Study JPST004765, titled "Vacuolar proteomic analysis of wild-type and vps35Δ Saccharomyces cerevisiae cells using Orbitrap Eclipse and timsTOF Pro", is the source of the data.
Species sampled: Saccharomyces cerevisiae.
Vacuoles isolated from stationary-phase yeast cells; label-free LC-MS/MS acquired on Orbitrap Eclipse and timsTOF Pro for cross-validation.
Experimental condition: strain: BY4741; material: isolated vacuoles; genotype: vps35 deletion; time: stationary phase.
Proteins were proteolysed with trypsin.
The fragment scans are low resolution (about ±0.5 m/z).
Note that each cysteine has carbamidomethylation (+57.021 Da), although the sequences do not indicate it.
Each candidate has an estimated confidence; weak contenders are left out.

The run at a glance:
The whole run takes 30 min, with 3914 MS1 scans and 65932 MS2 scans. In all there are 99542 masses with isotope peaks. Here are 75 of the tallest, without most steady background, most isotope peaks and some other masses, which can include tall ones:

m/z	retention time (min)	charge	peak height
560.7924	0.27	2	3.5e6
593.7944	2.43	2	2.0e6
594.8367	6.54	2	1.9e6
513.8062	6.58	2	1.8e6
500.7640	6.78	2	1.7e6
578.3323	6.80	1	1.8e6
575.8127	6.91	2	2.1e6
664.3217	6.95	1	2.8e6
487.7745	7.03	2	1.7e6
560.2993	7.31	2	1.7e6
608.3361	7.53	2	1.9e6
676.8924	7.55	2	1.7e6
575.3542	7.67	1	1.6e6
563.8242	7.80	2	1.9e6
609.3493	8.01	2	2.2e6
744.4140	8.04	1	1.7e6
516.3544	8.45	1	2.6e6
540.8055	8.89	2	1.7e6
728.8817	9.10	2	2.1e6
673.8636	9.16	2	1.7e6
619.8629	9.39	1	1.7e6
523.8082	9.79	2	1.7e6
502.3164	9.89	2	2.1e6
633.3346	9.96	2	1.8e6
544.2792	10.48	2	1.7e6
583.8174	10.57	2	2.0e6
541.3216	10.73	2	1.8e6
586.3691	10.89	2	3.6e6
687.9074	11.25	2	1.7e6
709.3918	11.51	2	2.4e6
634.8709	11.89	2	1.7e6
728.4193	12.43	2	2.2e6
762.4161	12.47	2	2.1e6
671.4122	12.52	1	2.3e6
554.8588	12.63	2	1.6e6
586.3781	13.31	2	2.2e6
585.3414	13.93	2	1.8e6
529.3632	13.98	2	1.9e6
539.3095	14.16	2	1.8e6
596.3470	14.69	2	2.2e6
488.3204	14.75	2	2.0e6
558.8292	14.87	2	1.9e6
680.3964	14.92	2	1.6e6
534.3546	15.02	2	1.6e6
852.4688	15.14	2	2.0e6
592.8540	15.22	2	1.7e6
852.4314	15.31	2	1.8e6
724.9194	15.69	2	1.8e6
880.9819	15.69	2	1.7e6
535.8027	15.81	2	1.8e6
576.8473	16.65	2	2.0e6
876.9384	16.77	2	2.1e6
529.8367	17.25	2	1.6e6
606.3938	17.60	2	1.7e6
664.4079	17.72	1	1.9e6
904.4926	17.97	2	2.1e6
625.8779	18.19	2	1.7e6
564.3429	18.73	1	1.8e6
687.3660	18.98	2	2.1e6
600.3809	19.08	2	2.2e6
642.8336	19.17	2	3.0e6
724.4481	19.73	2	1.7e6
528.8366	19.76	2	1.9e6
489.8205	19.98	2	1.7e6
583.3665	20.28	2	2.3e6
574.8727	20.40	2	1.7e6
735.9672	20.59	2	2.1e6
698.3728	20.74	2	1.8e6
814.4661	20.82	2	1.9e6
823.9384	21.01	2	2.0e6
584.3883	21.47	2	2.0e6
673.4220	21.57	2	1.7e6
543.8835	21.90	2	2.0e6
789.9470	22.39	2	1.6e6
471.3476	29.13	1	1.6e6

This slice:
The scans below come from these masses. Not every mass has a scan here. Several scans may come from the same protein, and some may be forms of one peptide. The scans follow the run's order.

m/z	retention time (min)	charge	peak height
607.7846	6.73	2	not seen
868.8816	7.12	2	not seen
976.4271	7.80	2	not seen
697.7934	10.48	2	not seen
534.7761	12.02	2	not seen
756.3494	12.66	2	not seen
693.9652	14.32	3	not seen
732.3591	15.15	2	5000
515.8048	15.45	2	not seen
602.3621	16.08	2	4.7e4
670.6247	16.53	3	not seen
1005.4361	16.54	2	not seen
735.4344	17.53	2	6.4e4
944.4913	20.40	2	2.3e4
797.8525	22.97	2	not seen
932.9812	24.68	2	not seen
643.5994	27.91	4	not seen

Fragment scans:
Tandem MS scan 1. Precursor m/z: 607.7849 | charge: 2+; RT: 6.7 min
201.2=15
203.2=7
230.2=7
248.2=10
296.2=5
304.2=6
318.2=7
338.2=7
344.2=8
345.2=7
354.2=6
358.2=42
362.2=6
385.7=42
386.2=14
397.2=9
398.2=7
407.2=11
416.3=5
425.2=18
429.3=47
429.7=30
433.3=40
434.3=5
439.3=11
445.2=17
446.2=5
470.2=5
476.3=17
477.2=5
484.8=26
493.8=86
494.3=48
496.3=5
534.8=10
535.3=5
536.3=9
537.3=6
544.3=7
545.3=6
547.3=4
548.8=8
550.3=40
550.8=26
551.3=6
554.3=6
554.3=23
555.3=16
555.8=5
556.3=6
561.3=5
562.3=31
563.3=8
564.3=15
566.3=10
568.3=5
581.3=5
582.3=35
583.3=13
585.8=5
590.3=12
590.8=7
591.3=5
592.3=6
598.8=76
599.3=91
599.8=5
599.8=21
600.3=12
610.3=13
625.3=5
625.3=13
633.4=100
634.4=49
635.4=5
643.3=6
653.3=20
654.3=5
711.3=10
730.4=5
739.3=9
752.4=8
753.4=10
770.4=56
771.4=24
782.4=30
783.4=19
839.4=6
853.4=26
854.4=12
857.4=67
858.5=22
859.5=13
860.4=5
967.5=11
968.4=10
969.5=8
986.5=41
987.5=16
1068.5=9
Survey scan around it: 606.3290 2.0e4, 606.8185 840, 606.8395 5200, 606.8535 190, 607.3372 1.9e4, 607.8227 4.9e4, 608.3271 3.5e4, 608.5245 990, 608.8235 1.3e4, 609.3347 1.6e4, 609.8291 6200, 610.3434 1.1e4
Likeliest peptide: DIESHAEANTK
Confidence in the match: very strong, 99%
Other candidates: n/a
From: Chromatin-remodeling ATPase INO80 (INO80, P53115)
Annotated peaks: 201.2 a2, 230.2 y2-H2O, 248.2 y2, 344.2 y3-H2O, 358.2 b3, 362.2 y3, 385.7 y7²⁺, 416.3 y4-NH3, 429.3 y8²⁺, 433.3 y4, 434.3 y4 isotope, 445.2 b4, 446.2 b4 isotope, 493.8 y9²⁺, 534.8 b10²⁺, 544.3 y5-H2O, 550.3 y10²⁺, 554.3 a5, 562.3 y5, 563.3 y5 isotope, 564.3 b5-H2O, 582.3 b5, 583.3 b5 isotope, 598.8 precursor-H2O²⁺, 625.3 a6, 633.4 y6, 634.4 y6 isotope, 653.3 b6, 654.3 b6 isotope, 752.4 y7-H2O, 753.4 y7-NH3, 770.4 y7, 771.4 y7 isotope, 782.4 b7, 783.4 b7 isotope, 839.4 y8-H2O, 853.4 b8, 854.4 b8 isotope, 857.4 y8, 858.5 y8 isotope, 967.5 b9, 986.5 y9, 987.5 y9 isotope, 1068.5 b10

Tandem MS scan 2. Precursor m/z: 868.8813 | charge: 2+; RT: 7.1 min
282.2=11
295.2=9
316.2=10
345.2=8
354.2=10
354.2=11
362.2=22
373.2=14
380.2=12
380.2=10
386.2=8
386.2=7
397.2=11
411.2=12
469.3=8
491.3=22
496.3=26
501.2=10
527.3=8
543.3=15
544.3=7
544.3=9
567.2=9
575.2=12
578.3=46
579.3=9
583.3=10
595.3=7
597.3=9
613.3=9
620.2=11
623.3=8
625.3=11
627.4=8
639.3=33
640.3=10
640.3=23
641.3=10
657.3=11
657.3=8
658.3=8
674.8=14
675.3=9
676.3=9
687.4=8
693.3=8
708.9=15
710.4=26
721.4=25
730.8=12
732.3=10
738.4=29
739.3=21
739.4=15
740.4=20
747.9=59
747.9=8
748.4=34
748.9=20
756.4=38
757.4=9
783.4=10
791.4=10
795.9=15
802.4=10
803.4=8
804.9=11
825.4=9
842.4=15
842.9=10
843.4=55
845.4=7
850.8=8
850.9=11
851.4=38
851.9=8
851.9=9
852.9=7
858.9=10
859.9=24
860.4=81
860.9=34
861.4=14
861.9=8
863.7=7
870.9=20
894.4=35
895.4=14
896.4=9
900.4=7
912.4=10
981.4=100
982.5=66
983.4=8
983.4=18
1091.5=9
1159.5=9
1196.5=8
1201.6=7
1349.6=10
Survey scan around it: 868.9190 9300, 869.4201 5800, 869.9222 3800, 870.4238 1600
Likeliest peptide: ELEGNNVSSNDSESQK
Confidence in the match: very strong, 99%
Other candidates: n/a
From: Chromatin-remodeling ATPase INO80 (INO80, P53115)
Annotated peaks: 345.2 y3-NH3, 354.2 b3-H2O, 362.2 y3, 411.2 b4-H2O, 491.3 y4, 543.3 b5, 544.3 b5 isotope, 578.3 y5, 579.3 y5 isotope, 639.3 b6-H2O, 657.3 b6, 675.3 y6-H2O, 676.3 y6-NH3, 693.3 y6, 738.4 b7-H2O, 747.9 y14²⁺, 756.4 b7, 757.4 b7 isotope, 825.4 b8-H2O, 843.4 b8, 859.9 precursor-H2O²⁺, 894.4 y8, 895.4 y8 isotope, 912.4 b9-H2O, 981.4 y9, 982.5 y9 isotope, 1159.5 b11

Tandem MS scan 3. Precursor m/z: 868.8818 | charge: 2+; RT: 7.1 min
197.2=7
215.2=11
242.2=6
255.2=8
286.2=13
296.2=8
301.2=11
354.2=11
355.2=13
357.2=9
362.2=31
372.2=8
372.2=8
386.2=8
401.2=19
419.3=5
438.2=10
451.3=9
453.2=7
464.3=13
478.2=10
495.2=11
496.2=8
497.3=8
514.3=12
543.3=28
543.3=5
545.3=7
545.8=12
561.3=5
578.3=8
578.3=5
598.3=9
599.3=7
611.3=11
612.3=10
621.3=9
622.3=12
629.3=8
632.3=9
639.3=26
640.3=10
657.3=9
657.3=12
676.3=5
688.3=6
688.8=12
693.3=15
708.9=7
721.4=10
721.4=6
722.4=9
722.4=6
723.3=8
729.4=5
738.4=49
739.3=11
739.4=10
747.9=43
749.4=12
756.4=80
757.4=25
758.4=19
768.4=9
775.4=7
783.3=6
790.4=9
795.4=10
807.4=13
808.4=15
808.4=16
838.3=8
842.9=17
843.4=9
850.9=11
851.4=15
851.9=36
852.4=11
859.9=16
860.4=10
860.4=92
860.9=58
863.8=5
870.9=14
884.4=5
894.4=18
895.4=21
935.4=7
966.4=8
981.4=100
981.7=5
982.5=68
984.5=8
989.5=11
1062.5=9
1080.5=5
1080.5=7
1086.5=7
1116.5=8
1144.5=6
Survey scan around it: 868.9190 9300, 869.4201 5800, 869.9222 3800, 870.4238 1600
The same precursor as scan 2 and at about the same time. Shared peaks include that scan's b7, b8, y3, y5, y6, y8, y9 and y14²⁺.
Likeliest peptide: ELEGNNVSSNDSESQK
Confidence in the match: very strong, 99%
Other candidates: n/a
From: Chromatin-remodeling ATPase INO80 (INO80, P53115)
Annotated peaks: 215.2 a2, 354.2 b3-H2O, 362.2 y3, 372.2 b3, 401.2 a4, 543.3 b5, 561.3 y5-NH3, 578.3 y5, 629.3 a6, 639.3 b6-H2O, 657.3 b6, 676.3 y6-NH3, 693.3 y6, 738.4 b7-H2O, 747.9 y14²⁺, 756.4 b7, 757.4 b7 isotope, 790.4 y7-NH3, 807.4 y7, 843.4 b8, 859.9 precursor-H2O²⁺, 894.4 y8, 981.4 y9, 1062.5 y10-H2O, 1080.5 y10

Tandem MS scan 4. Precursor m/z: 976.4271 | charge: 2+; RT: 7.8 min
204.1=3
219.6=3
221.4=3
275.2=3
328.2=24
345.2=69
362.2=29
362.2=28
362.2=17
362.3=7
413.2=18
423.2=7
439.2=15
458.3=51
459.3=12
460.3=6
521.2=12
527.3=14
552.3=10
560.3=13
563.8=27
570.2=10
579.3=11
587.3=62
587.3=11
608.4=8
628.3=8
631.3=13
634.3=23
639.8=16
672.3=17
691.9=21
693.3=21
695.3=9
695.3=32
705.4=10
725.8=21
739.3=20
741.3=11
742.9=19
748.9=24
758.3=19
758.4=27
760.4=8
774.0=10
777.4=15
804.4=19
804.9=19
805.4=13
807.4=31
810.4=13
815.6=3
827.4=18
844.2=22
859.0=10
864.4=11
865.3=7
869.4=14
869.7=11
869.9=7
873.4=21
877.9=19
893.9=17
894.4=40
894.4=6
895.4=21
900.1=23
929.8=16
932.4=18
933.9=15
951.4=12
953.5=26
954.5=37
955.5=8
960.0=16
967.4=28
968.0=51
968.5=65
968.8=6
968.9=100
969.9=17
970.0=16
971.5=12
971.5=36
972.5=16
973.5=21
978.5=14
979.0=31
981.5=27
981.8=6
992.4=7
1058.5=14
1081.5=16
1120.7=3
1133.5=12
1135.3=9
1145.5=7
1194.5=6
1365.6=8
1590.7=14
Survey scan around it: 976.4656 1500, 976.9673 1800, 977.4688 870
Against scan 3, the neutral mass is about 215.09 Da heavier. Recurring here: that scan's y3, y6, y7, y8 and y9. Moved by the same mass: scan 3's b3 to 587.3 (b5 here), b5 to 758.4 (b7 here), b7 to 971.5 (b9 here), b8 to 1058.5 (b10 here).
Likeliest peptide: TNELEGNNVSSNDSESQK
Confidence in the match: very strong, 99%
Other candidates: n/a
From: Chromatin-remodeling ATPase INO80 (INO80, P53115)
Annotated peaks: 275.2 y2, 328.2 b3-NH3, 345.2 b3, 362.2 y3, 458.3 b4, 459.3 b4 isotope, 560.3 y5-H2O, 570.2 b5-NH3, 587.3 b5, 693.3 y6, 741.3 b7-NH3, 758.4 b7, 804.4 y15²⁺, 807.4 y7, 894.4 y8, 953.5 b9-H2O, 954.5 b9-NH3, 955.5 b9-NH3 isotope, 967.4 precursor-H2O²⁺, 971.5 b9, 972.5 b9 isotope, 981.5 y9, 1058.5 b10, 1145.5 b11, 1194.5 y11, 1365.6 y13, 1590.7 b15

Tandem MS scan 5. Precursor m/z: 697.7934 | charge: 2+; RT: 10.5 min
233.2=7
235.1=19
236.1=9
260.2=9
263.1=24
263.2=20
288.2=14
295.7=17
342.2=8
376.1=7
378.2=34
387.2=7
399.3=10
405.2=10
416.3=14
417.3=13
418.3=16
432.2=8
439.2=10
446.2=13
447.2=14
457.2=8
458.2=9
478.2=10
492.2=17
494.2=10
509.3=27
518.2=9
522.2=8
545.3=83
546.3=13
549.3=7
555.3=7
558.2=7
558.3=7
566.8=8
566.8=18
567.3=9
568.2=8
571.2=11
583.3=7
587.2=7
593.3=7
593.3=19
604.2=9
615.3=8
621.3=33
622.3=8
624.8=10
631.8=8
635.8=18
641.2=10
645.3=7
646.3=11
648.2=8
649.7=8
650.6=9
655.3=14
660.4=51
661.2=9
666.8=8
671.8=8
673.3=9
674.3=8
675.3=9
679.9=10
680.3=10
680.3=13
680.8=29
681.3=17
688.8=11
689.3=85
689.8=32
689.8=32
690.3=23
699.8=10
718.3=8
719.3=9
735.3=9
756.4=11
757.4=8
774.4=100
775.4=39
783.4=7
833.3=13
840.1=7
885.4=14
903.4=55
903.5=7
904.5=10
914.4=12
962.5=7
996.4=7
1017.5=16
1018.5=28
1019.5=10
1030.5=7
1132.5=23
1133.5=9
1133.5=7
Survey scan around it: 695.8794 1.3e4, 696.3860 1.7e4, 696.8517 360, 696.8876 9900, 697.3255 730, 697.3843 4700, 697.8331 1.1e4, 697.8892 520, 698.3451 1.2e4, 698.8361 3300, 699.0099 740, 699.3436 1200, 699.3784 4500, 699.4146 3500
Likeliest peptide: DFDNENDEQLR
Confidence in the match: very strong, 99%
Other candidates: n/a
From: Chromatin-remodeling ATPase INO80 (INO80, P53115)
Annotated peaks: 235.1 a2, 263.1 b2, 288.2 y2, 378.2 b3, 399.3 y3-NH3, 416.3 y3, 492.2 b4, 509.3 y8²⁺, 545.3 y4, 546.3 y4 isotope, 566.8 y9²⁺, 593.3 a5, 604.2 b5-NH3, 621.3 b5, 622.3 b5 isotope, 660.4 y5, 661.2 y5 isotope, 688.8 precursor-H2O²⁺, 718.3 b6-NH3, 735.3 b6, 756.4 y6-H2O, 774.4 y6, 775.4 y6 isotope, 833.3 b7-NH3, 885.4 y7-H2O, 903.4 y7, 962.5 b8-NH3, 1017.5 y8, 1132.5 y9, 1133.5 y9 isotope

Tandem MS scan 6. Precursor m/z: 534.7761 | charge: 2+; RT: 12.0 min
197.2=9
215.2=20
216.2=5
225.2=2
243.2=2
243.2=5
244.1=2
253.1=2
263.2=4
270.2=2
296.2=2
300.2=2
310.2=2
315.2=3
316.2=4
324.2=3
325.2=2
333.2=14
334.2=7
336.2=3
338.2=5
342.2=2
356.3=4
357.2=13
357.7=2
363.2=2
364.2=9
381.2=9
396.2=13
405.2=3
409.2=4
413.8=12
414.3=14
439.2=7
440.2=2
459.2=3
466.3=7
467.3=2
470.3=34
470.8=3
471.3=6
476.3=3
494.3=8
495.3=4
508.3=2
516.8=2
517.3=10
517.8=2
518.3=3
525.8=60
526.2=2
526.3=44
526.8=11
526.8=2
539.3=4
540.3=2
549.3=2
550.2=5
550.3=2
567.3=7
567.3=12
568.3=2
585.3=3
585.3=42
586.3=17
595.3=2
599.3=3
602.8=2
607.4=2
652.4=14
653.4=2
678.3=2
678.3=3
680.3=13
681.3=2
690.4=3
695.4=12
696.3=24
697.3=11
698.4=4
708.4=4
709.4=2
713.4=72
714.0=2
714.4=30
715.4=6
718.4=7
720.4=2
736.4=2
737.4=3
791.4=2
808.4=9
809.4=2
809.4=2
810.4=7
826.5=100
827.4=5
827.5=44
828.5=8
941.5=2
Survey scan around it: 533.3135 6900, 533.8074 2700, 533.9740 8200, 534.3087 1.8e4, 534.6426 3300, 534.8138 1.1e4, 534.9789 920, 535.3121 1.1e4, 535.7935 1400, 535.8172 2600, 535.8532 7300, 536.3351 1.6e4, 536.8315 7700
Likeliest peptide: EILQDHWK
Confidence in the match: very strong, 99%
Other candidates: n/a
From: Golgi SNAP receptor complex member 1 (GOS1, P38736)
Annotated peaks: 215.2 a2, 243.2 b2, 315.2 y2-H2O, 316.2 y2-NH3, 333.2 y2, 338.2 b3-H2O, 356.3 b3, 357.2 y5²⁺, 413.8 y6²⁺, 466.3 b4-H2O, 470.3 y3, 525.8 precursor-H2O²⁺, 567.3 y4-H2O, 585.3 y4, 586.3 y4 isotope, 599.3 b5, 695.4 y5-H2O, 696.3 y5-NH3, 697.3 y5-NH3 isotope, 708.4 a6, 713.4 y5, 718.4 b6-H2O, 736.4 b6, 808.4 y6-H2O, 826.5 y6, 827.4 y6 isotope

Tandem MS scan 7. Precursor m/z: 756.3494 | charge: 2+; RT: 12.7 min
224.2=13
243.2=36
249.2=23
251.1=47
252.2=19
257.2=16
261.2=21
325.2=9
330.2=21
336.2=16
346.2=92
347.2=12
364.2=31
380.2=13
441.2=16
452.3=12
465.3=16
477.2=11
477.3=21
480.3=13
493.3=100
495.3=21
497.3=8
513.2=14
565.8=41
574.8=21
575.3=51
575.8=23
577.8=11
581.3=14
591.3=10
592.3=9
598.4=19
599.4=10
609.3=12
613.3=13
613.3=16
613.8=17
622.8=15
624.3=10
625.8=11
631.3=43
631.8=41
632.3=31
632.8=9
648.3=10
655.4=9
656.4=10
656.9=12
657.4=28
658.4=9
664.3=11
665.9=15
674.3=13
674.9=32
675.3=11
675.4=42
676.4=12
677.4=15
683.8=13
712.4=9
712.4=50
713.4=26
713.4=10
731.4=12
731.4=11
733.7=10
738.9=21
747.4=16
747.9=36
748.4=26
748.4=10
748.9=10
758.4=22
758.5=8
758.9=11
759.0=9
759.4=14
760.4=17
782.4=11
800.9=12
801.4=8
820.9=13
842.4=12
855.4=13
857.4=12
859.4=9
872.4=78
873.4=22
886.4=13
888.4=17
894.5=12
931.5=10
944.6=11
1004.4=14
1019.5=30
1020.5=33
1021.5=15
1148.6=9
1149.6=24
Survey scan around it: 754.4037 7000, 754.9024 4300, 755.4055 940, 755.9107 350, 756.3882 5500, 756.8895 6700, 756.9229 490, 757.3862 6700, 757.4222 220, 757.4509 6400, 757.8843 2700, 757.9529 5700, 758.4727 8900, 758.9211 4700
Likeliest peptide: YSIEFCGGTHVNK
Confidence in the match: very strong, 99%
Other candidates: n/a
From: Alanine--tRNA ligase, mitochondrial (ALA1, P40825)
Annotated peaks: 243.2 y2-H2O, 251.1 b2, 261.2 y2, 336.2 a3, 346.2 b3-H2O, 364.2 b3, 465.3 a4, 480.3 y4-NH3, 493.3 b4, 497.3 y4, 574.8 y10²⁺, 581.3 y5-NH3, 598.4 y5, 599.4 y5 isotope, 631.3 y11²⁺, 655.4 y6, 674.9 y12²⁺, 712.4 y7, 713.4 y7 isotope, 747.4 precursor-H2O²⁺, 782.4 b6-H2O, 855.4 y8-NH3, 857.4 b7, 872.4 y8, 873.4 y8 isotope, 1019.5 y9, 1148.6 y10

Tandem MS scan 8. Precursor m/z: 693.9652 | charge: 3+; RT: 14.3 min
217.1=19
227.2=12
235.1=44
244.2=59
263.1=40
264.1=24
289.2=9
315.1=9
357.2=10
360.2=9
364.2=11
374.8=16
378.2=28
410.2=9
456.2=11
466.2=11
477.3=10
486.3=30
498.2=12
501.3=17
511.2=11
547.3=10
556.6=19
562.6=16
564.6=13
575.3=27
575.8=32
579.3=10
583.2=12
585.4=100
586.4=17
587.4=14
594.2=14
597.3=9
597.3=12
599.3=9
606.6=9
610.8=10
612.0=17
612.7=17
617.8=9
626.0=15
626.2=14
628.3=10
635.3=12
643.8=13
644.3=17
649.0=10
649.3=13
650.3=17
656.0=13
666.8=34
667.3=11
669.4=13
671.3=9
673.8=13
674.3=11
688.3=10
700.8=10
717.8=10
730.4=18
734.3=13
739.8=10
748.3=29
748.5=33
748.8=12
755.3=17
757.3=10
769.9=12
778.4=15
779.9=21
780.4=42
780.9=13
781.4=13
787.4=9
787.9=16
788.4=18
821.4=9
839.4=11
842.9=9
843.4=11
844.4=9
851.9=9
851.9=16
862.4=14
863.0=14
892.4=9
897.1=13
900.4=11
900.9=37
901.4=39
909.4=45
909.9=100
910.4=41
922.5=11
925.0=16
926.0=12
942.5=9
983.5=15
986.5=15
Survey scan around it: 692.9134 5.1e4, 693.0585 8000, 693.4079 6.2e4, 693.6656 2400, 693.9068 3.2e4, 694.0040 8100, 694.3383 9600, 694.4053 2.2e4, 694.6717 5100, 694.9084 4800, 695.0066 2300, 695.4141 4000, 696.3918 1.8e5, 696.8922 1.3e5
Likeliest peptide: no peptide assigned

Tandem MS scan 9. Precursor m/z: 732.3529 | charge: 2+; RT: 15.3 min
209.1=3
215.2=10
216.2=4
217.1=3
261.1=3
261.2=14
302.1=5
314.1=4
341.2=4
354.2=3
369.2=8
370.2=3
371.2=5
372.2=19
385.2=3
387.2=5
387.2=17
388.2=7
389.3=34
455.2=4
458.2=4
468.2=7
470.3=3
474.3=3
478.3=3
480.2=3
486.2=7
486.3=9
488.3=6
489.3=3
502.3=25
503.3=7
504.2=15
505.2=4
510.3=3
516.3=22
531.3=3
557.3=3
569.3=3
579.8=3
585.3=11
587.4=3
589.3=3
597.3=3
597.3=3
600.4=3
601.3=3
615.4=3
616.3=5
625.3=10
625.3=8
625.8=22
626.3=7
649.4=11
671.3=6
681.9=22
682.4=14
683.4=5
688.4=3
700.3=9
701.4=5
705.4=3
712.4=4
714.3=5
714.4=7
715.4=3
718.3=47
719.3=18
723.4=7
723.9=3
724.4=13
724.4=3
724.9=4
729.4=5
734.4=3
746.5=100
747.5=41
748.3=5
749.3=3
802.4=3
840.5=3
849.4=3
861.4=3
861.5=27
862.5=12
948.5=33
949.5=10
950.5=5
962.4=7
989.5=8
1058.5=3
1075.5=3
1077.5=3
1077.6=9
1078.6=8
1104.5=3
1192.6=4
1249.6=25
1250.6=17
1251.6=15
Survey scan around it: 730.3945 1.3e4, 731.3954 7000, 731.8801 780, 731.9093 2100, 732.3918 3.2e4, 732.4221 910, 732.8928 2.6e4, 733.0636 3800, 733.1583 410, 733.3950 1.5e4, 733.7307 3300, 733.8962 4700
Likeliest peptide: TIGDESDPFLQNK
Confidence in the match: very strong, 99%
Other candidates: n/a
From: Guanine nucleotide-binding protein alpha-1 subunit (GPA1, P08539)
Annotated peaks: 215.2 b2, 261.2 y2, 369.2 b4-H2O, 371.2 y3-H2O, 372.2 y3-NH3, 387.2 b4, 389.3 y3, 488.3 a5, 502.3 y4, 503.3 y4 isotope, 516.3 b5, 585.3 b6-H2O, 625.3 y11²⁺, 649.4 y5, 681.9 y12²⁺, 700.3 b7-H2O, 701.4 b7-H2O isotope, 718.3 b7, 719.3 b7 isotope, 729.4 y6-NH3, 746.5 y6, 747.5 y6 isotope, 861.5 y7, 862.5 y7 isotope, 948.5 y8, 949.5 y8 isotope, 962.4 b9, 1075.5 b10, 1077.6 y9, 1192.6 y10, 1249.6 y11, 1250.6 y11 isotope

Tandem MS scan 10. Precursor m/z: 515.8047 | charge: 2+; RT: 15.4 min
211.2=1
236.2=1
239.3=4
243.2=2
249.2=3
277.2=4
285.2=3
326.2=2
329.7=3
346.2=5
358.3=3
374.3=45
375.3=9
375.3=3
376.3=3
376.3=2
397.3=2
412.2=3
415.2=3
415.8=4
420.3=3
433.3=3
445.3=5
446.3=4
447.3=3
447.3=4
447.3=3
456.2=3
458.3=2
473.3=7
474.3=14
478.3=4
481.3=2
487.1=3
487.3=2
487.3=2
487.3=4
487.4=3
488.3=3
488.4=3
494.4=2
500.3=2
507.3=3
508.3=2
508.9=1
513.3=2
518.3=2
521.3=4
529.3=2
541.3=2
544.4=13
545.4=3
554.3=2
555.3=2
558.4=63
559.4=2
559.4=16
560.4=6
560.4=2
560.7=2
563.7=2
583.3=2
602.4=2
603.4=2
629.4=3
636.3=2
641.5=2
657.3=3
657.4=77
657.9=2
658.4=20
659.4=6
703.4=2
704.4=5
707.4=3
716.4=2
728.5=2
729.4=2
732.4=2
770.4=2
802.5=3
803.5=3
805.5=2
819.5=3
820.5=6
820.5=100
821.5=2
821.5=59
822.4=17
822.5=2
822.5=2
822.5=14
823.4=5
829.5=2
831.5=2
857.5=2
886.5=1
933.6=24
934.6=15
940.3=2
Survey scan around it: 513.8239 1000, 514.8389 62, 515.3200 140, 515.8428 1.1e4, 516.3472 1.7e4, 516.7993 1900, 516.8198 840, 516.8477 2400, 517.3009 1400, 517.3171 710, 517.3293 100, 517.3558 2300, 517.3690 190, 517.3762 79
Likeliest peptide: [Acetyl]-MSLAVLLNK
Confidence in the match: very weak, 30%
Other candidates: [Acetyl]-MSLVALLNK - very weak, 10%; none of these - weak, 60%
From: Chromatin-remodeling ATPase INO80 (INO80, P53115), if the peptide is right
Annotated peaks under the best match: 346.2 a3, 374.3 b3 or y3, 445.3 b4, 487.3 y4, 544.4 b5, 545.4 b5 isotope, 657.4 y6 or b6

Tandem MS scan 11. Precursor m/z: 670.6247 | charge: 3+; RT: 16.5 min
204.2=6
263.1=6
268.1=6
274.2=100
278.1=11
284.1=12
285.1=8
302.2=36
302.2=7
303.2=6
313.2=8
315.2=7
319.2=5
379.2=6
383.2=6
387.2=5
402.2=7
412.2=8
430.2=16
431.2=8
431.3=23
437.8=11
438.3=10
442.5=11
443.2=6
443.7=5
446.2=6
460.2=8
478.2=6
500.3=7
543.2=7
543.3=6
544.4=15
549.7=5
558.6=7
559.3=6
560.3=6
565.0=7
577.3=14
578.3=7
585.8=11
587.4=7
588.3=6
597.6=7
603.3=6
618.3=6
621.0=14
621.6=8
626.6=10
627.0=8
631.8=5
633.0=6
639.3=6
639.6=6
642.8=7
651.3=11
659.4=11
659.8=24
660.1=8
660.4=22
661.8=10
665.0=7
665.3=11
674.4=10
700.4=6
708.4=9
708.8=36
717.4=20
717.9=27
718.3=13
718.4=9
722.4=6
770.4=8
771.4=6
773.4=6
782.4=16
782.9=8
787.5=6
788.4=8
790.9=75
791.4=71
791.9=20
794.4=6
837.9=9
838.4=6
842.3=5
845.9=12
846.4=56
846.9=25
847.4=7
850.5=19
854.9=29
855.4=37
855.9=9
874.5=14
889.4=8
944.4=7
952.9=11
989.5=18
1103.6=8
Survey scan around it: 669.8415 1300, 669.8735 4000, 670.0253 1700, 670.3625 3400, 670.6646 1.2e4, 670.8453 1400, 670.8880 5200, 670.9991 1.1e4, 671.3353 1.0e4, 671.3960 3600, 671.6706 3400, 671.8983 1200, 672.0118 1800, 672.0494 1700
Likeliest peptide: DWQFDNTNDSQDLHFK
Confidence in the match: very strong, 99%
Other candidates: n/a
From: Chromatin-remodeling ATPase INO80 (INO80, P53115)
Annotated peaks: 274.2 a2, 284.1 b2-H2O, 302.2 b2, 412.2 b3-H2O, 430.2 b3, 431.3 y3, 437.8 y7²⁺, 544.4 y4, 559.3 b4-H2O, 577.3 b4, 578.3 b4 isotope, 659.4 y5, 659.8 y11²⁺, 674.4 b5-H2O, 708.4 y12-H2O²⁺, 717.4 y12²⁺, 770.4 y6-NH3, 787.5 y6, 854.9 y14²⁺, 874.5 y7, 889.4 b7-H2O, 989.5 y8, 1103.6 y9

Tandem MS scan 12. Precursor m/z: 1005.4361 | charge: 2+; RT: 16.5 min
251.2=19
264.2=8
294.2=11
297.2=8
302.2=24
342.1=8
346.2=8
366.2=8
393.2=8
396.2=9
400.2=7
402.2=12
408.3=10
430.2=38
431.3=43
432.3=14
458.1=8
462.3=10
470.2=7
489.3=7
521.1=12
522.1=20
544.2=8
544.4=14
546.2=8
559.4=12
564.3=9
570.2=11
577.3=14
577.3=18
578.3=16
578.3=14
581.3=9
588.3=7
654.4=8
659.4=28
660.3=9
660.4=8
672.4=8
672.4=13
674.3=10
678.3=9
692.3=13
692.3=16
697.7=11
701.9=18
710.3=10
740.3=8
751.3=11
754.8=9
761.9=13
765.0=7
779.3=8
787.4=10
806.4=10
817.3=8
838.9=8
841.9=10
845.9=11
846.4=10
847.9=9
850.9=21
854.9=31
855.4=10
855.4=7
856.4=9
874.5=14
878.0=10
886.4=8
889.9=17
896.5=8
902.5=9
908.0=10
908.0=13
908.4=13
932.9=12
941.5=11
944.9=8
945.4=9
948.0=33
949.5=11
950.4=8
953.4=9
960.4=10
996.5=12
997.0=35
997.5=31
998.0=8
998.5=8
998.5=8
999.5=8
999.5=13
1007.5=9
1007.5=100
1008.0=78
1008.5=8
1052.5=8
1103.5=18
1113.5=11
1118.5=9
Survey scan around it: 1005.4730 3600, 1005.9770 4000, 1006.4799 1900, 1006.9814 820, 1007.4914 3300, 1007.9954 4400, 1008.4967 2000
The same neutral mass as scan 11, at another charge and at about the same time. The peaks in common include that scan's b4, y3, y4, y5, y6, y7, y9 and y14²⁺.
Likeliest peptide: DWQFDNTNDSQDLHFK
Confidence in the match: very strong, 99%
Other candidates: n/a
From: Chromatin-remodeling ATPase INO80 (INO80, P53115)
Annotated peaks: 294.2 y2, 302.2 b2, 402.2 a3, 430.2 b3, 431.3 y3, 432.3 y3 isotope, 544.4 y4, 577.3 b4, 659.4 y5, 660.3 y5 isotope, 674.3 b5-H2O, 692.3 b5, 787.4 y6, 806.4 b6, 854.9 y14²⁺, 874.5 y7, 948.0 y15²⁺, 996.5 precursor-H2O²⁺, 1103.5 y9, 1118.5 b9-H2O

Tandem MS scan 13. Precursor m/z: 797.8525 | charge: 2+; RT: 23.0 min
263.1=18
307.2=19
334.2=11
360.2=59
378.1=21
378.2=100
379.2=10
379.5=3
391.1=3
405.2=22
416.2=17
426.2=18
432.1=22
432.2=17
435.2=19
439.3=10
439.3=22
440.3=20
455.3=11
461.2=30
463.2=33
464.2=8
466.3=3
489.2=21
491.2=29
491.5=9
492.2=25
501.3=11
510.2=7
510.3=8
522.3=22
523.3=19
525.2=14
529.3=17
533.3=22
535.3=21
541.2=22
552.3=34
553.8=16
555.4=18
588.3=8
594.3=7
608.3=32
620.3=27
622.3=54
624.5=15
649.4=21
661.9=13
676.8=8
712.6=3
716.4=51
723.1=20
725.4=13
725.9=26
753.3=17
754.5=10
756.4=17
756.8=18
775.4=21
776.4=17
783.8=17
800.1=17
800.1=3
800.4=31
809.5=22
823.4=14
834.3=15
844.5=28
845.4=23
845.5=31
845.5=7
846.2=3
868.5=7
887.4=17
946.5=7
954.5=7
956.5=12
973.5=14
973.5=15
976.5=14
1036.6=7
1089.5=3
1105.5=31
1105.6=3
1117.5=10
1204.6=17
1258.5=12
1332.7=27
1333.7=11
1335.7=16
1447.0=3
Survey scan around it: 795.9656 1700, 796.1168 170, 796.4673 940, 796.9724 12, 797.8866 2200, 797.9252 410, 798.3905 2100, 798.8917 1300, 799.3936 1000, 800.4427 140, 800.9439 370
Likeliest peptide: MMDLMEEYLTYR
Confidence in the match: very strong, 98%
Other candidates: n/a
From: Chromatin-remodeling ATPase INO80 (INO80, P53115)
Annotated peaks: 263.1 b2, 360.2 b3-H2O, 378.2 b3, 379.2 b3 isotope, 439.3 y3, 463.2 a4, 491.2 b4, 535.3 y4-NH3, 552.3 y4, 594.3 a5, 622.3 b5, 844.5 y6, 956.5 y7-NH3, 973.5 y7, 1332.7 y10, 1333.7 y10 isotope

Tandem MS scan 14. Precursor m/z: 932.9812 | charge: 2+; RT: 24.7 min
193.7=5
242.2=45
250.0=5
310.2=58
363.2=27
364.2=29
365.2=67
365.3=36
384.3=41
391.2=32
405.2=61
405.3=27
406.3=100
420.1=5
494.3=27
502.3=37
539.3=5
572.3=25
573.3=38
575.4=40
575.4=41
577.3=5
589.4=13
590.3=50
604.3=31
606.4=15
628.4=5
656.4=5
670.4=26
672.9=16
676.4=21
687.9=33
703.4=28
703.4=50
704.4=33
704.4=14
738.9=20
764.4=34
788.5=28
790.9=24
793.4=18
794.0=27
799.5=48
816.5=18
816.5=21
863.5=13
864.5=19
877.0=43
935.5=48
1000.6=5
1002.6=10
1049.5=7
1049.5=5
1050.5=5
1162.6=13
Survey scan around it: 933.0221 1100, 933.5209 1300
Likeliest peptide: LQYAQVIWADAIQSMK
Confidence in the match: very strong, 99%
Other candidates: n/a
From: Guanine nucleotide-binding protein alpha-1 subunit (GPA1, P08539)
Annotated peaks: 242.2 b2, 365.2 y3, 405.2 b3, 589.4 y5-NH3, 604.3 b5, 606.4 y5, 703.4 b6, 788.5 a7, 799.5 b7-NH3, 816.5 b7, 863.5 y8, 1002.6 b8, 1049.5 y9, 1162.6 y10

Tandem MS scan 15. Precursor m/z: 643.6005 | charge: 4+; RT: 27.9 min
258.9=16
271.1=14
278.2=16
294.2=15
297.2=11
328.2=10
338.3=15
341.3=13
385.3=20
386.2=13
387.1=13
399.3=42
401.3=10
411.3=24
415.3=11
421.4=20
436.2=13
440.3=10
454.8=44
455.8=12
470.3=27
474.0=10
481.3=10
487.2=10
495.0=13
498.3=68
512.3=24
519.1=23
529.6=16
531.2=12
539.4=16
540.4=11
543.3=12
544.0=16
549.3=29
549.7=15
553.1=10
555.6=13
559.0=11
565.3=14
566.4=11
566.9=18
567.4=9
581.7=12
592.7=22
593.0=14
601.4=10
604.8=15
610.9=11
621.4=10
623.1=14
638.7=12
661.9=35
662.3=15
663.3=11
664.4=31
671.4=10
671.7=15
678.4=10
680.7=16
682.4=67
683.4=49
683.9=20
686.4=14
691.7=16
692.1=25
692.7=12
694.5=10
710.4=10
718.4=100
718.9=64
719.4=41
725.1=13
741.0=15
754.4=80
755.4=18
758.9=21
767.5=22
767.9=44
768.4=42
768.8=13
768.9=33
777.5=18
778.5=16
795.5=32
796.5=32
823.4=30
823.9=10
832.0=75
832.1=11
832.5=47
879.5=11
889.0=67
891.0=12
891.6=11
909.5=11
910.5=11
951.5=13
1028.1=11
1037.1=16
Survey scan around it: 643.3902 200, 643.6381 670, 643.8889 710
Likeliest peptide: RNLKGLNLNLHPDVGNNGQLQEK
Confidence in the match: weak, 60%
Other candidates: none of these - weak, 40%
From: Serine/threonine-protein kinase STE7 (STE7, P06784), if the peptide is right
Annotated peaks: 271.1 b2, 512.3 b4 or b9²⁺, 601.4 y11²⁺, 664.4 b6-H2O, 682.4 b6, 718.4 y13²⁺, 767.9 y21³⁺, 796.5 b7, 832.0 y15²⁺, 891.6 b8-H2O, 909.5 b8, 1028.1 b19²⁺

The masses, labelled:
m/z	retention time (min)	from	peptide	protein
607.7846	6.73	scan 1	DIESHAEANTK	INO80
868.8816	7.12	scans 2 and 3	ELEGNNVSSNDSESQK	INO80
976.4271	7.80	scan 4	TNELEGNNVSSNDSESQK	INO80
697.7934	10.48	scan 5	DFDNENDEQLR	INO80
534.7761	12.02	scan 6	EILQDHWK	GOS1
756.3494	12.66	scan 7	YSIEFCGGTHVNK	ALA1
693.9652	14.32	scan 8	unknown	-
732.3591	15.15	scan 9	TIGDESDPFLQNK	GPA1
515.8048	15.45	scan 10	[Acetyl]-MSLAVLLNK (only a guess)	INO80, if the peptide is right
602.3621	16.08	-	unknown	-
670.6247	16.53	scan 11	DWQFDNTNDSQDLHFK	INO80
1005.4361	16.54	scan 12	DWQFDNTNDSQDLHFK	INO80
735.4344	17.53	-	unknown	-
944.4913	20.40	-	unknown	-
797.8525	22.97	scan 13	MMDLMEEYLTYR	INO80
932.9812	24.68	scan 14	LQYAQVIWADAIQSMK	GPA1
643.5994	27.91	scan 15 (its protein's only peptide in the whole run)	RNLKGLNLNLHPDVGNNGQLQEK (uncertain)	STE7, if the peptide is right (rests on one peptide)

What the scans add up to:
- Scans 1, 2, 3, 4, 5, 11, 12 and 13: 6 peptides of Chromatin-remodeling ATPase INO80 (INO80, P53115). These scans cover residues 93-108, 601-618, 636-646, 905-915 and 1327-1338 of its 1489 residues. Scan 10 may belong here too.
- Scans 9 and 14: 2 peptides of Guanine nucleotide-binding protein alpha-1 subunit (GPA1, P08539). These scans cover residues 9-21 and 75-90 of its 472 residues.